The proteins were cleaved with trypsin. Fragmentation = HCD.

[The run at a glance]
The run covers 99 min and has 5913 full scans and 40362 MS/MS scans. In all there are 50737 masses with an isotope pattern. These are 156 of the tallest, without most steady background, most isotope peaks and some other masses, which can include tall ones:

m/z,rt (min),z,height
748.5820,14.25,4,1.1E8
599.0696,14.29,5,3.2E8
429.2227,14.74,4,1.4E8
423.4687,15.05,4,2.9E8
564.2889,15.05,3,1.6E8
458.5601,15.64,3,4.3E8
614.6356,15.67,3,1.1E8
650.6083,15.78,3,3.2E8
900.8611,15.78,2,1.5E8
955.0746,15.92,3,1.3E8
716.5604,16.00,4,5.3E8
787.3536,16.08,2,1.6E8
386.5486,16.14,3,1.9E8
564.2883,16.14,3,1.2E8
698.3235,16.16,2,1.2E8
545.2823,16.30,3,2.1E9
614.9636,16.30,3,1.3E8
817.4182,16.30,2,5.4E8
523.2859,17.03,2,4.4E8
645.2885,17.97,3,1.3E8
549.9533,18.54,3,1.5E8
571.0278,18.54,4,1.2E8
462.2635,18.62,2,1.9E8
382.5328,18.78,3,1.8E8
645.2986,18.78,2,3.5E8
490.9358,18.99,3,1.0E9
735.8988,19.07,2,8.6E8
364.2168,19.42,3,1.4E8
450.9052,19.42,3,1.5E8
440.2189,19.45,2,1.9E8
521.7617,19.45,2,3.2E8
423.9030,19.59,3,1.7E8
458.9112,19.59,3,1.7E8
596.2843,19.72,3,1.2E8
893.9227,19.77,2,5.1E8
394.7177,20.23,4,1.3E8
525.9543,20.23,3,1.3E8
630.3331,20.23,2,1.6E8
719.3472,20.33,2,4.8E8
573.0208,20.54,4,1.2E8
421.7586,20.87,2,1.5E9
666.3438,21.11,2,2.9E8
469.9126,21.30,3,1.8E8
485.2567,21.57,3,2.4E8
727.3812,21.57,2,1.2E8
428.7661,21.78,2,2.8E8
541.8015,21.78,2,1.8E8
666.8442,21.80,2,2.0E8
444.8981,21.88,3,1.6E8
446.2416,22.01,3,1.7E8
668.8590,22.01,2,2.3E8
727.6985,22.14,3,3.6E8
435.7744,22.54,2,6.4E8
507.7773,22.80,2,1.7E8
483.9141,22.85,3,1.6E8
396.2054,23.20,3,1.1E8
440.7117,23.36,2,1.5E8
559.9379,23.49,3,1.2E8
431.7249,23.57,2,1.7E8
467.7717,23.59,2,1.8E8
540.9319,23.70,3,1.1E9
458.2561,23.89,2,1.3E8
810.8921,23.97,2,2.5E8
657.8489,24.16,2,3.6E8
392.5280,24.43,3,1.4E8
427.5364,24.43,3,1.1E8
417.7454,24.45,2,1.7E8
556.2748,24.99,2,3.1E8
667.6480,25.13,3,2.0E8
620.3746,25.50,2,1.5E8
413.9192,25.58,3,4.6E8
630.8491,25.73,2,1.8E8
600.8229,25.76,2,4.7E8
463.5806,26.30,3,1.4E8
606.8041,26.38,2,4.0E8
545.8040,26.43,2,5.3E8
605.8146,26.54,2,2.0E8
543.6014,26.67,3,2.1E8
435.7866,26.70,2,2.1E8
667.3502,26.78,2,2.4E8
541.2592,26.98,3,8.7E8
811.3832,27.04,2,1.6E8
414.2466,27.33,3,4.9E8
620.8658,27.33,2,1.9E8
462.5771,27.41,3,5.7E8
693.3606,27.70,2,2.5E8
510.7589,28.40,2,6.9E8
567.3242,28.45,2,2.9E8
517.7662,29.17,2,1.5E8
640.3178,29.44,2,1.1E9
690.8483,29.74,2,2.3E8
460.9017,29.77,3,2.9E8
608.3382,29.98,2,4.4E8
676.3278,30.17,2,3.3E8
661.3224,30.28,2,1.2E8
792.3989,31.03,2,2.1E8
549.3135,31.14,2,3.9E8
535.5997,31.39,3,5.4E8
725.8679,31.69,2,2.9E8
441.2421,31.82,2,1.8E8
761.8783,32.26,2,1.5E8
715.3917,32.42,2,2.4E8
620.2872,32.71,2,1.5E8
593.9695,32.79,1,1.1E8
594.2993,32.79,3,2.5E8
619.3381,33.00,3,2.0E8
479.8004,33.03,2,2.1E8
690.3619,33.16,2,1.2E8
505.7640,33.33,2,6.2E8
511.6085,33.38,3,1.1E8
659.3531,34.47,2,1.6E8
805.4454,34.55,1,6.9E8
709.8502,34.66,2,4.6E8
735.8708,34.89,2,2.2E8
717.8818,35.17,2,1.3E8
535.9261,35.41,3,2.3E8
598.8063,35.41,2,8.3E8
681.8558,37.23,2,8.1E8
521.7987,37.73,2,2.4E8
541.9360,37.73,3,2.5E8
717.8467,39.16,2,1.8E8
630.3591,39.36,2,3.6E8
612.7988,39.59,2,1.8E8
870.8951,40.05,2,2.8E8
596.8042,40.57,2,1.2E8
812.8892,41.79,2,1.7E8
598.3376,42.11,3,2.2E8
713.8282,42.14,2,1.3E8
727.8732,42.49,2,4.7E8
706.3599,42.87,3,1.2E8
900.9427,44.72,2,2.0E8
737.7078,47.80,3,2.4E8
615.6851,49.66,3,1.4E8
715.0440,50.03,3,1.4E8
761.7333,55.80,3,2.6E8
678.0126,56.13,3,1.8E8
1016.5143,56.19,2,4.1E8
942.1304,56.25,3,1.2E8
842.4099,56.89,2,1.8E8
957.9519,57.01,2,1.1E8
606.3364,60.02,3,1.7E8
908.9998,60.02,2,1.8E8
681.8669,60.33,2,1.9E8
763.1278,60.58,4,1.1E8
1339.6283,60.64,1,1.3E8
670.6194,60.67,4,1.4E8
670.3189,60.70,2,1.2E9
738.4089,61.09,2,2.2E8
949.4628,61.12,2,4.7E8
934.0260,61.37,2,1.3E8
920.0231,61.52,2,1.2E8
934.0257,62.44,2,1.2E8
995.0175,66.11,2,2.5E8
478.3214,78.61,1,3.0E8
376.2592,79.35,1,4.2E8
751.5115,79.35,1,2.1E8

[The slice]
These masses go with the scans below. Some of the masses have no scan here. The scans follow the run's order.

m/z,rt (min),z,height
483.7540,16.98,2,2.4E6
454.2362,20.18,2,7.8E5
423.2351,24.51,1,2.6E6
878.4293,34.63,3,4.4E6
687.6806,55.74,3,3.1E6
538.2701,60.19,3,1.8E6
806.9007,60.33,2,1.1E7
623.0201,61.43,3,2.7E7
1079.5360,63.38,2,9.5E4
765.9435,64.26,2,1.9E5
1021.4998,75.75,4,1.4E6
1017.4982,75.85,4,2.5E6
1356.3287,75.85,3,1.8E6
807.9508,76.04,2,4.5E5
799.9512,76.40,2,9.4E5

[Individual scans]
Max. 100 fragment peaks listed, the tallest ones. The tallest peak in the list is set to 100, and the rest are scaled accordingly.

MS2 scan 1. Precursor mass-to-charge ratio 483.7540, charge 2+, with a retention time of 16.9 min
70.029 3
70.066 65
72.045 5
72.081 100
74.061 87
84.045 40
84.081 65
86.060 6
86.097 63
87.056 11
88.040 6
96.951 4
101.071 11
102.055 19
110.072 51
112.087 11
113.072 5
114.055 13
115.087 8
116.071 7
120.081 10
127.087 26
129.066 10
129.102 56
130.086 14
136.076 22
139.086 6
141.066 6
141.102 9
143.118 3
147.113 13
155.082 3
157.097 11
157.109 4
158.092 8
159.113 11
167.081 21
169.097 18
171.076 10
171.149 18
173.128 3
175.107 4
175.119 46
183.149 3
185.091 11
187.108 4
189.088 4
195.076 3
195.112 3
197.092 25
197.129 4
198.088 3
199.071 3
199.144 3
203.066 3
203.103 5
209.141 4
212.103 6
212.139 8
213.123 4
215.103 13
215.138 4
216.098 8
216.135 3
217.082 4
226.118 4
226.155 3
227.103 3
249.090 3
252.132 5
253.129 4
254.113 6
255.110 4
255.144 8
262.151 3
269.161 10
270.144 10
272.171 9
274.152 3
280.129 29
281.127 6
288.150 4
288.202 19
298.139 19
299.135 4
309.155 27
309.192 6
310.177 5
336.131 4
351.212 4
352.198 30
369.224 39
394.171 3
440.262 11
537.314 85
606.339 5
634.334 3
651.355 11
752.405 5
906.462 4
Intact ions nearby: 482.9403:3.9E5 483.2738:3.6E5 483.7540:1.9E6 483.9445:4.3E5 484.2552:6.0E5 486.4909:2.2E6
Fragment annotation: y1 at 175.119, y2 at 272.171, y3 at 369.224, y4 at 440.262, y5 at 537.314, y5 2+ at 269.161, y6 at 651.355, y7 at 752.405, b1 at 114.055, b2 at 215.103, y1-H2O at 157.109, y1-NH3 at 158.092, y2-NH3 at 255.144, y3-H2O at 351.212, y3-NH3 at 352.198, y6-NH3 at 634.334, b2-H2O at 197.092, b3-H2O at 298.139, a1 at 86.060, a2 at 187.108, P immonium at 70.066, T immonium at 74.061, N immonium at 87.056, R-NH3 immonium at 112.087
Proposed peptide: [+42.0106]-ATTNPAPPR
Est. probability: 0.99

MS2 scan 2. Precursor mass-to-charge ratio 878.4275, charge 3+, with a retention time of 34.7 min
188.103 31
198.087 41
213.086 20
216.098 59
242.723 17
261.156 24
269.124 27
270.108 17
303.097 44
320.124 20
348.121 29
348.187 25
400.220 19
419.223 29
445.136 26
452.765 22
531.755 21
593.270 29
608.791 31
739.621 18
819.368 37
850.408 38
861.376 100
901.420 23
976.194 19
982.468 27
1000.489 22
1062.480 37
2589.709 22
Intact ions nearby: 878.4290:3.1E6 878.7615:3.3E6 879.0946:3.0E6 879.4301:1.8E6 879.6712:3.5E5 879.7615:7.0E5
Fragment annotation: y3 at 261.156, y4 at 348.187, y5 at 419.223, y6 at 593.270, y9 at 850.408, y11 at 1062.480, y11 2+ at 531.755, b2 at 216.098, b4 at 400.220, b9 at 901.420, b10 at 1000.489, b2-H2O at 198.087, b10-H2O at 982.468, a2 at 188.103, int. PD at 213.086, int. PDG at 270.108
Proposed peptide: NTLAGHSGYVNTVAVSPDGSLC[+71.0371]ASGGK
Est. probability: 0.40

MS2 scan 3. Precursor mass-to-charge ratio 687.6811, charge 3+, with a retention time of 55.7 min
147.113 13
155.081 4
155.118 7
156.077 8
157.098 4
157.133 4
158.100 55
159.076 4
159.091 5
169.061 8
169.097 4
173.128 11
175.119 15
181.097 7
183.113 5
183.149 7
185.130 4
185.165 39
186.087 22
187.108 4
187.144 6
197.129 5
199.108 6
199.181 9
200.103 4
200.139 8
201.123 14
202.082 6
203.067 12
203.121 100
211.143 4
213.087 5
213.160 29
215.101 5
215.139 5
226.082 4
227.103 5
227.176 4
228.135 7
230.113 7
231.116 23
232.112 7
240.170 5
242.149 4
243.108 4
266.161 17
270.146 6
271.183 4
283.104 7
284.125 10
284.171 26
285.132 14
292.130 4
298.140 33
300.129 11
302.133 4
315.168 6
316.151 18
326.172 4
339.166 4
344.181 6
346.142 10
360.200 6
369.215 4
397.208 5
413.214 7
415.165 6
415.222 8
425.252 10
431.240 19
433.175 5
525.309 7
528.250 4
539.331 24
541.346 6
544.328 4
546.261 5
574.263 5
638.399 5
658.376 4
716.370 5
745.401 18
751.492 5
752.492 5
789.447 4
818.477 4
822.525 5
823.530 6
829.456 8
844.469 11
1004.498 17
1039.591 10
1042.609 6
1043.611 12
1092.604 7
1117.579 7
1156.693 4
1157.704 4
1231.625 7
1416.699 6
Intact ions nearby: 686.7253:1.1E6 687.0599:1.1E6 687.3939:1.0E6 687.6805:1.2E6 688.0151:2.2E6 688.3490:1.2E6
Fragment annotation: y1 at 147.113, y2 at 284.171, y3 at 431.240, y4 at 544.328, y6 at 745.401, y7 at 844.469, y8 at 1004.498, y9 at 1117.579, y10 at 1231.625, y12 at 1416.699, b2 at 231.116, b3 at 346.142, b4 at 433.175, b5 at 546.261, y2-H2O at 266.161, b4-H2O at 415.165, b5-H2O at 528.250, a2 at 203.121, int. VDS-H2O at 284.125, int. DSL-H2O at 298.140, int. GQN at 300.129, int. VDS at 302.133, int. SNI at 315.168, int. DSL at 316.151, int. GQNL at 413.214, int. VDSL at 415.222
Proposed peptide: MVDSLVGQNLC[+57.0215]VSNIFHK
Est. probability: 0.99

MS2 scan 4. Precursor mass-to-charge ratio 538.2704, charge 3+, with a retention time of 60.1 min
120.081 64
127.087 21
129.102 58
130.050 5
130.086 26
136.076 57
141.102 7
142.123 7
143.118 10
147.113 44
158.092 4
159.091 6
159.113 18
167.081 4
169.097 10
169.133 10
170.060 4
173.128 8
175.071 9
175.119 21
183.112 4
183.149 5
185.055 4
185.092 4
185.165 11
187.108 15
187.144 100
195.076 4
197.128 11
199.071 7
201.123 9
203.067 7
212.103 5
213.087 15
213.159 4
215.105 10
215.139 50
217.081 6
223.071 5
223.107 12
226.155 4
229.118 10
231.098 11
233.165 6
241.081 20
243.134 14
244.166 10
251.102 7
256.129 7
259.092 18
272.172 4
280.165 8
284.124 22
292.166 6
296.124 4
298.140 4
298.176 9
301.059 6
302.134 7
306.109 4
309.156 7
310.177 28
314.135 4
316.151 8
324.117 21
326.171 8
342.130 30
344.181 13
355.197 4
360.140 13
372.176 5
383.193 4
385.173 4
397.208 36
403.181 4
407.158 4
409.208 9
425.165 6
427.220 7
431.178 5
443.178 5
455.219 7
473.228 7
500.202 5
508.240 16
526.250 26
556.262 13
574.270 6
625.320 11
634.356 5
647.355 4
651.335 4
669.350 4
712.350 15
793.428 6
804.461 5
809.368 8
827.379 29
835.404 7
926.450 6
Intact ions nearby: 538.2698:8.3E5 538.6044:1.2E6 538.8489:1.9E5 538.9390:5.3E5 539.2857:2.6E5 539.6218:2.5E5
Fragment annotation: y1 at 147.113, y2 at 310.177, y3 at 397.208, y4 at 526.250, y5 at 625.320, y6 at 712.350, y7 at 827.379, y8 at 926.450, b2 at 215.139, b3 at 344.181, b4 at 473.228, b5 at 574.270, y1-H2O at 129.102, y1-NH3 at 130.086, y2-H2O at 292.166, y4-H2O at 508.240, y7-H2O at 809.368, b2-H2O at 197.128, b3-H2O at 326.171, b4-H2O at 455.219, b5-H2O at 556.262, b6-H2O at 669.350, a2 at 187.144, int. SV-CO at 159.113, int. SV-H2O at 169.097, int. DS-CO at 175.071, int. DS-H2O at 185.055, int. LV-CO at 185.165, int. SV at 187.108, int. ES-H2O at 199.071, int. VE-CO at 201.123, int. DS at 203.067, int. ET-H2O at 213.087, int. LV at 213.159, int. VD at 215.105, int. ES at 217.081, int. SY-CO at 223.107, int. VE at 229.118, int. ET at 231.098, int. EE-H2O at 241.081, int. IE at 243.134, int. SY at 251.102, int. EE at 259.092, int. VDS-H2O at 284.124, int. SVE-H2O at 298.140, int. VDS at 302.134, int. SVE at 316.151, int. EET-H2O at 342.130, int. EET at 360.140, int. IEE at 372.176, int. SVES at 403.181, int. DSVE at 431.178, Y immonium at 136.076
Proposed peptide: TIEETLVDSVESYK
Est. probability: 0.99

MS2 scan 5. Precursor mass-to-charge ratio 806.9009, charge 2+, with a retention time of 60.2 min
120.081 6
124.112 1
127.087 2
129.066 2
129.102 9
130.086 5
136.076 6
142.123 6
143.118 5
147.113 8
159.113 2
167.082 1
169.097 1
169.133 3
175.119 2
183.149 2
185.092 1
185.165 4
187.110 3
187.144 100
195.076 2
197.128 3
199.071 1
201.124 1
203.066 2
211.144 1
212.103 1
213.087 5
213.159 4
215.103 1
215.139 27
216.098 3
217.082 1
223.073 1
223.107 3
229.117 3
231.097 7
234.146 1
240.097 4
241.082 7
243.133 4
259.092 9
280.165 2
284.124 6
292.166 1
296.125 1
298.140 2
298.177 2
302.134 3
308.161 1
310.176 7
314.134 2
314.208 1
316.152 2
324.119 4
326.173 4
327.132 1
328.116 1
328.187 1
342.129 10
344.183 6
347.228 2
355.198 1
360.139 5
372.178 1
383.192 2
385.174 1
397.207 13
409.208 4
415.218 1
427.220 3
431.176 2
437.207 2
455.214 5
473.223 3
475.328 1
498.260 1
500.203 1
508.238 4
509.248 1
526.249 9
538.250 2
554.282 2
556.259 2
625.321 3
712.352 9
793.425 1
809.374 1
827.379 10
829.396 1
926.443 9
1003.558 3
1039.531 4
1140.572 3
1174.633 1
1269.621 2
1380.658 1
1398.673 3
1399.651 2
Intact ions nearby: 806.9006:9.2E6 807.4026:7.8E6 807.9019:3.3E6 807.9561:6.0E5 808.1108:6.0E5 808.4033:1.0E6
Same neutral mass as scan 4, at another charge and at about the same time. Shared peaks include that scan's y1, y2, y3, y4, y5, y6, y7 and y8.
Fragment annotation: y1 at 147.113, y2 at 310.176, y3 at 397.207, y4 at 526.249, y5 at 625.321, y6 at 712.352, y7 at 827.379, y8 at 926.443, y9 at 1039.531, y10 at 1140.572, y11 at 1269.621, y12 at 1398.673, b2 at 215.139, b3 at 344.183, b4 at 473.223, y1-H2O at 129.102, y1-NH3 at 130.086, y2-H2O at 292.166, y4-H2O at 508.238, y7-H2O at 809.374, y12-H2O at 1380.658, b2-H2O at 197.128, b3-H2O at 326.173, b4-H2O at 455.214, b5-H2O at 556.259, a2 at 187.144, int. LV-CO at 185.165, int. ES-H2O at 199.071, int. VE-CO at 201.124, int. DS at 203.066, int. ET-H2O at 213.087, int. LV at 213.159, int. VD at 215.103, int. ES at 217.082, int. VE at 229.117, int. ET at 231.097, int. EE-H2O at 241.082, int. IE at 243.133, int. EE at 259.092, int. VDS-H2O at 284.124, int. SVE-H2O at 298.140, int. VDS at 302.134, int. TLV at 314.208, int. SVE at 316.152, int. LVD at 328.187, int. EET-H2O at 342.129, int. EET at 360.139, int. IEE at 372.178, int. LVDS at 415.218, int. DSVE at 431.176, Y immonium at 136.076
Proposed peptide: TIEETLVDSVESYK
Est. probability: 0.99

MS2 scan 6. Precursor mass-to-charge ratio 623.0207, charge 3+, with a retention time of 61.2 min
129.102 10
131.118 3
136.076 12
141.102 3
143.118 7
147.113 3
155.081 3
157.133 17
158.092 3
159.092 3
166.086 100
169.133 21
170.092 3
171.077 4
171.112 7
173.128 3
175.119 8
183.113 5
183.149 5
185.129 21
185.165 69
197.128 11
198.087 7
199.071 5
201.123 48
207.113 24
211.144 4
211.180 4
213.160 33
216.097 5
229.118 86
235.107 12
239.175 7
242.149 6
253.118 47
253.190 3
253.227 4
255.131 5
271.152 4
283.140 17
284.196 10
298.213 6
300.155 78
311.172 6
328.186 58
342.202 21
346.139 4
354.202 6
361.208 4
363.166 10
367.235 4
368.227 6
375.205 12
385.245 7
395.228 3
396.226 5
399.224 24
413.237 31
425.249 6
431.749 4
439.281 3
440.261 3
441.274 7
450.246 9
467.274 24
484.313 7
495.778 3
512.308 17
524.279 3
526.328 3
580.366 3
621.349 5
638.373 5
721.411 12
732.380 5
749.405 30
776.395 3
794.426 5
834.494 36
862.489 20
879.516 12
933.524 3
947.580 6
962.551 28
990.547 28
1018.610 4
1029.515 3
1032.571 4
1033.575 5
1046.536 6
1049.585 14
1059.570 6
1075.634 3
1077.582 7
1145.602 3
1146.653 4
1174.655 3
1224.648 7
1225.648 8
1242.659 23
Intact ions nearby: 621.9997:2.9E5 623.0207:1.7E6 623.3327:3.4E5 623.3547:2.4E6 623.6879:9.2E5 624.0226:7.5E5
Fragment annotation: y1 at 166.086, y2 at 253.118, y7 at 776.395, y9 at 1046.536, y10 at 1145.602, y11 at 1242.659, b2 at 213.160, b3 at 328.186, b4 at 441.274, b5 at 512.308, y2-H2O at 235.107, y3-H2O at 363.166, y9-NH3 at 1029.515, y11-H2O at 1224.648, a2 at 185.165, a5 at 484.313, int. PGQ at 283.140, int. LAI at 298.213, int. DLA at 300.155, int. PVN at 311.172, int. LDL at 342.202, int. PGQL at 396.226, int. LDLA at 413.237, int. PVNR at 467.274, int. PGQLQ at 524.279, int. PVNRPG at 621.349, y11-H2O isotope at 1225.648
Proposed peptide: VLDLAIPVNRPGQLQSF
Est. probability: 0.35
Alternatives: VLDLAIPVNRPGQIQSF (prob. 0.30); VLDLALPVNRPGQLQSF (prob. 0.30)
Leucine and isoleucine cannot be told apart here.

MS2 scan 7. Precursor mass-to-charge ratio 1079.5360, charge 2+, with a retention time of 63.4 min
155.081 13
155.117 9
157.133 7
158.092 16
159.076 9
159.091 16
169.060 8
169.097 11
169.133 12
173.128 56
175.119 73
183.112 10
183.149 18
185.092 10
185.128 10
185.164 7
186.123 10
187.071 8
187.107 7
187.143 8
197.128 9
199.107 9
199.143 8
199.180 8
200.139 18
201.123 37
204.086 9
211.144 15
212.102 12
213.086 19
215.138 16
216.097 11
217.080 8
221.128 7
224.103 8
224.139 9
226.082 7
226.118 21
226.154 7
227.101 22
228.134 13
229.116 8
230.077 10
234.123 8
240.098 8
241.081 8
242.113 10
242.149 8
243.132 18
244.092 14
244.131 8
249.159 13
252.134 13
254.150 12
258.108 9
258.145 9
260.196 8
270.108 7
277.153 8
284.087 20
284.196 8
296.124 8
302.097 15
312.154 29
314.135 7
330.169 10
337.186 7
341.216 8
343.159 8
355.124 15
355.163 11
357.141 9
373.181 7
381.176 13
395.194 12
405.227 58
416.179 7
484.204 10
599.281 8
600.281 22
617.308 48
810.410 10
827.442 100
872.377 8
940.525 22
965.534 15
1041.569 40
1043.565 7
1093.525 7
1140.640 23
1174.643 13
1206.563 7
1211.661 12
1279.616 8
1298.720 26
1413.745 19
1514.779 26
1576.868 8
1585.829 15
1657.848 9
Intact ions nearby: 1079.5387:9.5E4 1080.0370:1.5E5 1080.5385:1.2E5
Fragment annotation: y1 at 175.119, y3 at 405.227, y5 at 617.308, y7 at 827.442, y8 at 940.525, y9 at 1041.569, y10 at 1140.640, y11 at 1211.661, y12 at 1298.720, y13 at 1413.745, y14 at 1514.779, y15 at 1585.829, b2 at 201.123, b3 at 330.169, y1-NH3 at 158.092, y5-NH3 at 600.281, y7-NH3 at 810.410, b2-H2O at 183.112, b3-H2O at 312.154, b5-H2O at 484.204, a2 at 173.128, int. SA at 159.076, int. EG-H2O at 169.060, int. LP-CO at 183.149, int. PD-CO at 185.092, int. EG at 187.071, int. TL-CO at 187.143, int. TL-H2O at 197.128, int. LP at 211.144, int. PD at 213.086, int. TL at 215.138, int. TD at 217.080, int. AAT-H2O at 226.118, int. LE at 243.132, int. GDA at 244.092, int. AAT at 244.131, int. DAA at 258.108, int. SAV at 258.145, int. EGD-H2O at 284.087, int. EGD at 302.097
Proposed peptide: SLEGDAATDSAVTLPIPDVMR
Est. probability: 0.99

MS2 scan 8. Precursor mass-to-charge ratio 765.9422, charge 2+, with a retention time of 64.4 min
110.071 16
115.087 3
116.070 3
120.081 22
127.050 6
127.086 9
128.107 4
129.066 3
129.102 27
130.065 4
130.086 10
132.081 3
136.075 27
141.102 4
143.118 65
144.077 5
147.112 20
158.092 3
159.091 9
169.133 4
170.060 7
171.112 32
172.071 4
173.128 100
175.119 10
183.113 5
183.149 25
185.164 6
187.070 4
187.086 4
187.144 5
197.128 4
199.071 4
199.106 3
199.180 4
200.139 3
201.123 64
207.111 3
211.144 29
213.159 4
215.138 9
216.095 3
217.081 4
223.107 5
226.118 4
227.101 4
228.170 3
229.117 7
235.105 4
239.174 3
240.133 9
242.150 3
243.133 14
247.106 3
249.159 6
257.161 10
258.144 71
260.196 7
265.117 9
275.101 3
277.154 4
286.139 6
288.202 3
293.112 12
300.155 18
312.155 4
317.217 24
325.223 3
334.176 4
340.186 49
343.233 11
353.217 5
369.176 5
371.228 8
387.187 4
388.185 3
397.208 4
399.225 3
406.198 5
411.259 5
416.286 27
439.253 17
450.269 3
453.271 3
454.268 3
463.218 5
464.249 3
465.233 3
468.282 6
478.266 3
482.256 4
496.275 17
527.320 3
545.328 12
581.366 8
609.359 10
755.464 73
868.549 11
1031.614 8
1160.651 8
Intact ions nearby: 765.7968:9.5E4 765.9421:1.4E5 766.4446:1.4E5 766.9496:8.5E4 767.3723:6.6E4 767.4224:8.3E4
Fragment annotation: y1 at 147.112, y2 at 260.196, y3 at 317.217, y4 at 416.286, y5 at 545.328, y7 at 755.464, y8 at 868.549, y9 at 1031.614, y10 at 1160.651, b2 at 201.123, b3 at 258.144, b4 at 371.228, y1-H2O at 129.102, y1-NH3 at 130.086, y5-H2O at 527.320, b2-H2O at 183.113, b3-H2O at 240.133, b4-H2O at 353.217, b5-H2O at 482.256, a2 at 173.128, a4 at 343.233, int. LG-CO at 143.118, int. LG at 171.112, int. IP-CO at 183.149, int. IP at 211.144, int. IE-CO at 215.138, int. EV at 229.117, int. IE at 243.133, int. YI-CO at 249.159, int. EY-CO at 265.117, int. EY-H2O at 275.101, int. YI at 277.154, int. EVG at 286.139, int. EY at 293.112, int. GIE at 300.155, int. PLE at 340.186, int. IEY-H2O at 388.185, int. LEVG at 399.225, int. IEY at 406.198, int. PLEV at 439.253, int. IPLE at 453.271, int. GIEY at 463.218, int. PLEVG at 496.275, int. PLEVGI at 609.359, Y immonium at 136.075
Proposed peptide: SLGIEYIPLEVGIK
Est. probability: 0.99

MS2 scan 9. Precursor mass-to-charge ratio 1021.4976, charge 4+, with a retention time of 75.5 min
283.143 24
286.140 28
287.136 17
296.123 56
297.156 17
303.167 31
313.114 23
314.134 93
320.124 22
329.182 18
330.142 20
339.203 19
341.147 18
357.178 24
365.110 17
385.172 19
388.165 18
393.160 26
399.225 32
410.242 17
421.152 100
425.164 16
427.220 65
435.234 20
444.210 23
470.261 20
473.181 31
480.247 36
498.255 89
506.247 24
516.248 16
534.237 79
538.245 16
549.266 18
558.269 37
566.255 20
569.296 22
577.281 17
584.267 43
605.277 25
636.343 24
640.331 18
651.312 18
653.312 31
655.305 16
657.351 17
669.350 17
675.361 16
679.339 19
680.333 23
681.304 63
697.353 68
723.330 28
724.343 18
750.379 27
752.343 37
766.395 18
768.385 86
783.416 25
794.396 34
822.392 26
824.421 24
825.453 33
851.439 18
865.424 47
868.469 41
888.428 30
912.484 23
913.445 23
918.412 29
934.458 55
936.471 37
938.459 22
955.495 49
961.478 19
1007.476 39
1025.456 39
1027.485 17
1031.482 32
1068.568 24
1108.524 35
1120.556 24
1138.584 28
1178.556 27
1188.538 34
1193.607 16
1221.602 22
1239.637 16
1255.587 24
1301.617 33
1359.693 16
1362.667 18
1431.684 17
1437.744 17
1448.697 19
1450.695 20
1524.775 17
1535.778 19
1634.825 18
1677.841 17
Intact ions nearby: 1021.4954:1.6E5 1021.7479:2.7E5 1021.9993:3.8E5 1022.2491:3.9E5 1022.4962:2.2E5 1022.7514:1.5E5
Fragment annotation: y3 at 303.167, y9 at 888.428, y11 at 1138.584, b6 at 584.267, b7 at 697.353, b8 at 768.385, b10 at 1025.456, b11 at 1188.538, b12 at 1301.617, b13 at 1448.697, y3-NH3 at 286.140, y4-NH3 at 399.225, b6-H2O at 566.255, b7-H2O at 679.339, b7-NH3 at 680.333, b8-H2O at 750.379, b10-H2O at 1007.476, b13-NH3 at 1431.684, int. TGQ at 287.136, int. PSE-H2O at 296.123, int. AQP at 297.156, int. PSE at 314.134, int. SLQ at 329.182, int. LQD at 357.178, int. PC[+57.0215]Y at 421.152, int. PSEI at 427.220, int. SLQD at 444.210, int. PNGGM[+15.9949] at 473.181, int. PSEIA at 498.255, int. PC[+57.0215]YL at 534.237, int. PC[+57.0215]YLF at 681.304, int. PC[+57.0215]YLFL at 794.396
Proposed peptide: AAQPSEIAPC[+57.0215]YLFLASLQDSSYFTGQVLHPNGGM[+15.9949]IVNA
Est. probability: 0.90

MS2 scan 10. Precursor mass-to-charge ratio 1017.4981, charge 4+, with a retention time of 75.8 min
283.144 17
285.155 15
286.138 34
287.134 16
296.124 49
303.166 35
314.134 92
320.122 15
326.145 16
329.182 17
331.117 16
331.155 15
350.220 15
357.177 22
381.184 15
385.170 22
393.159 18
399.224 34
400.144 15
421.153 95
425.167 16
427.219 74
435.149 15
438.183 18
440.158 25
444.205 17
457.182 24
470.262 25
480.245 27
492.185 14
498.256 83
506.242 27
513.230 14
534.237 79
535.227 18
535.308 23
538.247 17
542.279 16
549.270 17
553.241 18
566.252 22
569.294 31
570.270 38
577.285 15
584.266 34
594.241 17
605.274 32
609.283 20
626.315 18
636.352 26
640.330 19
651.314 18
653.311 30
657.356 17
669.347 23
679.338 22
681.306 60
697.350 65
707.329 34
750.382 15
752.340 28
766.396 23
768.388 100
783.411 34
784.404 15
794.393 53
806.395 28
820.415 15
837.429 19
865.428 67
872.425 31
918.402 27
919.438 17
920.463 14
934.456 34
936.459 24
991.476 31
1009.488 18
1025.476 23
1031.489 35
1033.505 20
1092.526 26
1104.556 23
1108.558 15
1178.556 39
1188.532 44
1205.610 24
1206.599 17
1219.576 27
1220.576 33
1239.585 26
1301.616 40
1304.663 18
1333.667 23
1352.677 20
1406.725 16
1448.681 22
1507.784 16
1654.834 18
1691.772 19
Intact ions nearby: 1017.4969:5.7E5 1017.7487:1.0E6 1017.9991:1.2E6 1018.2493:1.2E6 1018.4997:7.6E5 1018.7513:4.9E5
Against scan 9, this peptide measures about 16.00 Da lighter. The peaks in common include that scan's b6, b7, b8, b10, b11, b12, b13 and y3. Shifted by that mass: scan 9's y9 to 872.425.
Fragment annotation: y3 at 303.166, y9 at 872.425, y10 at 1009.488, y14 at 1406.725, y16 at 1654.834, b6 at 584.266, b7 at 697.350, b8 at 768.388, b10 at 1025.476, b11 at 1188.532, b12 at 1301.616, b13 at 1448.681, y3-H2O at 285.155, y3-NH3 at 286.138, y4-NH3 at 399.224, b6-H2O at 566.252, b7-H2O at 679.338, b8-H2O at 750.382, int. TGQ at 287.134, int. PSE-H2O at 296.124, int. PSE at 314.134, int. PNGG at 326.145, int. SLQ at 329.182, int. VLH at 350.220, int. LQD at 357.177, int. PC[+57.0215]Y at 421.153, int. PSEI at 427.219, int. SLQD at 444.205, int. PNGGM at 457.182, int. PSEIA at 498.256, int. PC[+57.0215]YL at 534.237, int. PNGGMI at 570.270, int. PC[+57.0215]YLF at 681.306, int. PC[+57.0215]YLFL at 794.393
Proposed peptide: AAQPSEIAPC[+57.0215]YLFLASLQDSSYFTGQVLHPNGGMIVNA
Est. probability: 0.90

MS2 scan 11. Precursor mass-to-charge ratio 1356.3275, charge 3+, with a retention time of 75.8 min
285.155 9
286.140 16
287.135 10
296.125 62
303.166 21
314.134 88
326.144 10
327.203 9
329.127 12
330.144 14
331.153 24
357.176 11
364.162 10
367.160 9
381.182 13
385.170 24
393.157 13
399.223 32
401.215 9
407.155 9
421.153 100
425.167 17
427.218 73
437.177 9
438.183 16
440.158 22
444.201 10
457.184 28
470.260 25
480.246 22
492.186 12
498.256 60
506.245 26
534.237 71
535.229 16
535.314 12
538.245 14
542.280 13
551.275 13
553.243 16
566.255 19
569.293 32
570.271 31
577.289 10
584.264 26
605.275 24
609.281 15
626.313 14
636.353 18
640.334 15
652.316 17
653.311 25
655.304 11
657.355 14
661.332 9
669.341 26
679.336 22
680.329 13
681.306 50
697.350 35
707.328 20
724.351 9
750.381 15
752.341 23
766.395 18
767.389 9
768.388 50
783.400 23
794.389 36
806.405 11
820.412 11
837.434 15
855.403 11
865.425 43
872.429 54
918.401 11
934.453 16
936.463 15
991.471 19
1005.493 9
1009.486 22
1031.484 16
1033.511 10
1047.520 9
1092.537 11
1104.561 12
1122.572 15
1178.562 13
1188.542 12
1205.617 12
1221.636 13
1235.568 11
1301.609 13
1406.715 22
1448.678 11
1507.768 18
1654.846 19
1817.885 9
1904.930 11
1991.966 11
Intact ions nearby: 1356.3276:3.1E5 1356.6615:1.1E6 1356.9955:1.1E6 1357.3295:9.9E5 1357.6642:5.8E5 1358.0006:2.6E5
Same neutral mass as scan 10, in a different charge state and at about the same time. Shared peaks include scan 10's b11, b12, b13, y3, y9, y10, y14 and y16.
Fragment annotation: y3 at 303.166, y7 at 661.332, y9 at 872.429, y10 at 1009.486, y11 at 1122.572, y12 at 1221.636, y14 at 1406.715, y15 at 1507.768, y16 at 1654.846, y17 at 1817.885, y18 at 1904.930, y19 at 1991.966, b6 at 584.264, b7 at 697.350, b8 at 768.388, b11 at 1188.542, b12 at 1301.609, b13 at 1448.678, y3-H2O at 285.155, y3-NH3 at 286.140, y4-NH3 at 399.223, y9-NH3 at 855.403, b6-H2O at 566.255, b7-H2O at 679.336, b7-NH3 at 680.329, b8-H2O at 750.381, int. TGQ at 287.135, int. PSE-H2O at 296.125, int. PSE at 314.134, int. PNGG at 326.144, int. IVN at 327.203, int. APC[+57.0215] at 329.127, int. LQD at 357.176, int. PC[+57.0215]Y at 421.153, int. PSEI at 427.218, int. PNGGM at 457.184, int. PSEIA at 498.256, int. PC[+57.0215]YL at 534.237, int. PNGGMI at 570.271, int. PC[+57.0215]YLF at 681.306, int. PC[+57.0215]YLFL at 794.389
Proposed peptide: AAQPSEIAPC[+57.0215]YLFLASLQDSSYFTGQVLHPNGGMIVNA
Est. probability: 0.99

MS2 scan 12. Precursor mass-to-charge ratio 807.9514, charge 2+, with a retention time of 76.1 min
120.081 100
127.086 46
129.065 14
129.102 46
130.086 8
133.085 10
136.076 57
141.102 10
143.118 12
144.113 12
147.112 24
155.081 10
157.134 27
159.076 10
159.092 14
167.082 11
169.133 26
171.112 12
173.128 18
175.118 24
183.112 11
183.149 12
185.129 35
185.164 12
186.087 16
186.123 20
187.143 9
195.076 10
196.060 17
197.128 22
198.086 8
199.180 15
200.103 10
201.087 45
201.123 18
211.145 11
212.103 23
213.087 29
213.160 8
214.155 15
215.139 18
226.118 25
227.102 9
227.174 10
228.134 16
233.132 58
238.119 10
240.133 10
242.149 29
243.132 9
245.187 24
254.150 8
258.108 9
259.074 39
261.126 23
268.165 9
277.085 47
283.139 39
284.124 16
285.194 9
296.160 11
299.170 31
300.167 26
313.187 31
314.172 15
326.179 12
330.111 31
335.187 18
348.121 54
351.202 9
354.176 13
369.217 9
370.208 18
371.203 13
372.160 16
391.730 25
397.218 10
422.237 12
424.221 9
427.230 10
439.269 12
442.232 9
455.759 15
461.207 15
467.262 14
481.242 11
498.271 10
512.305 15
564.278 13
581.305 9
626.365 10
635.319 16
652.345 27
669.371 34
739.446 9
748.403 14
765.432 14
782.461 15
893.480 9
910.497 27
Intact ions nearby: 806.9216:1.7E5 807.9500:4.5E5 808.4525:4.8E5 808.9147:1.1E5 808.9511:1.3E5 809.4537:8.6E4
Fragment annotation: y2 at 245.187, b3 at 300.167, b4 at 371.203, b7 at 669.371, b7 2+ at 335.187, b8 at 782.461, b8 2+ at 391.730, b9 at 910.497, b9 2+ at 455.759, b10 2+ at 512.305, y2-H2O at 227.174, b2-NH3 at 212.103, b3-NH3 at 283.139, b4-NH3 at 354.176, b5-NH3 at 467.262, b6-NH3 at 581.305, b7-NH3 at 652.345, b7-H2O 2+ at 326.179, b8-NH3 at 765.432, b9-NH3 at 893.480, a1 at 144.113
Proposed peptide: K[+43.0058]GAALNAIQIAEM[+15.9949]LL
Est. probability: 0.80
Alternatives: [+43.0058]-KGAALNAIQIAEM[+15.9949]LL (prob. 0.10)
The site of the modification is ambiguous.

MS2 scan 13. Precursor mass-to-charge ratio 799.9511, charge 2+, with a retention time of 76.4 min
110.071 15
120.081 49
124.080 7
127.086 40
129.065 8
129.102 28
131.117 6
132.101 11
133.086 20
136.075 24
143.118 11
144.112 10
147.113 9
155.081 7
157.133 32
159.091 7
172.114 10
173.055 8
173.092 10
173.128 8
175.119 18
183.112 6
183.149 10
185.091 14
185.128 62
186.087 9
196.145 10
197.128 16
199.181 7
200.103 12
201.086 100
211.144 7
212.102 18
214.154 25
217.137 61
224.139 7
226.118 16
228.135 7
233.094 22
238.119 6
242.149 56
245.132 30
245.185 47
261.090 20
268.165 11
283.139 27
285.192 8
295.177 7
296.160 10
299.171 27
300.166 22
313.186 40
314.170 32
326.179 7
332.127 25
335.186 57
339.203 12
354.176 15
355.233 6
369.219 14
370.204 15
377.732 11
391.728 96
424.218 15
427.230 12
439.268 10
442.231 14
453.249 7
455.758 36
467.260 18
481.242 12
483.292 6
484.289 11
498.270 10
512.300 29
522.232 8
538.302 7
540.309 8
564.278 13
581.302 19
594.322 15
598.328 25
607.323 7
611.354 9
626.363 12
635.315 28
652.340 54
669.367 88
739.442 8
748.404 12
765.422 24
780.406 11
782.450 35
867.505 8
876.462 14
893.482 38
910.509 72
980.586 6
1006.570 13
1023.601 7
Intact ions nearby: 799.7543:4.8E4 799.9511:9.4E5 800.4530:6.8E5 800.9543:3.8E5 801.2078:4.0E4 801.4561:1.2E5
Fragment annotation: y1 at 132.101, y2 at 245.185, b3 at 300.166, b5 at 484.289, b6 at 598.328, b7 at 669.367, b7 2+ at 335.186, b8 at 782.450, b8 2+ at 391.728, b9 at 910.509, b9 2+ at 455.758, b10 at 1023.601, b10 2+ at 512.300, b2-NH3 at 212.102, b3-NH3 at 283.139, b4-NH3 at 354.176, b5-NH3 at 467.260, b6-NH3 at 581.302, b7-NH3 at 652.340, b7-H2O 2+ at 326.179, b8-NH3 at 765.422, b9-NH3 at 893.482, b10-NH3 at 1006.570, a1 at 144.112, int. GAA at 200.103, int. IAE-H2O at 296.160, int. ALN at 299.171, int. AIQ at 313.186, int. IAE at 314.170, int. AEM at 332.127, int. IQI at 355.233, int. NAIQ at 427.230, int. QIAE at 442.231
Proposed peptide: K[+43.0058]GAALNAIQIAEMLL
Est. probability: 0.80
Alternatives: [+43.0058]-KGAALNAIQIAEMLL (prob. 0.10)
The site of the modification is ambiguous.

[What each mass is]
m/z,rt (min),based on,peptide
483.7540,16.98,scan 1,[+42.0106]-ATTNPAPPR
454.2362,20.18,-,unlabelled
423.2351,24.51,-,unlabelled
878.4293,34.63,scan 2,NTLAGHSGYVNTVAVSPDGSLC[+71.0371]ASGGK (only a guess)
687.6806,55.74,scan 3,MVDSLVGQNLC[+57.0215]VSNIFHK
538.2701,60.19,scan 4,TIEETLVDSVESYK
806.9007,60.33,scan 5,TIEETLVDSVESYK
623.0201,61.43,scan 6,VLDLAIPVNRPGQLQSF (I or L uncertain)
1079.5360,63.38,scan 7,SLEGDAATDSAVTLPIPDVMR
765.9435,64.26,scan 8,SLGIEYIPLEVGIK
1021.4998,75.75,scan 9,AAQPSEIAPC[+57.0215]YLFLASLQDSSYFTGQVLHPNGGM[+15.9949]IVNA
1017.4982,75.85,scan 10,AAQPSEIAPC[+57.0215]YLFLASLQDSSYFTGQVLHPNGGMIVNA
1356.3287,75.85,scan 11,AAQPSEIAPC[+57.0215]YLFLASLQDSSYFTGQVLHPNGGMIVNA
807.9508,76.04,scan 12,K[+43.0058]GAALNAIQIAEM[+15.9949]LL (site uncertain)
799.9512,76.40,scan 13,K[+43.0058]GAALNAIQIAEMLL (site uncertain)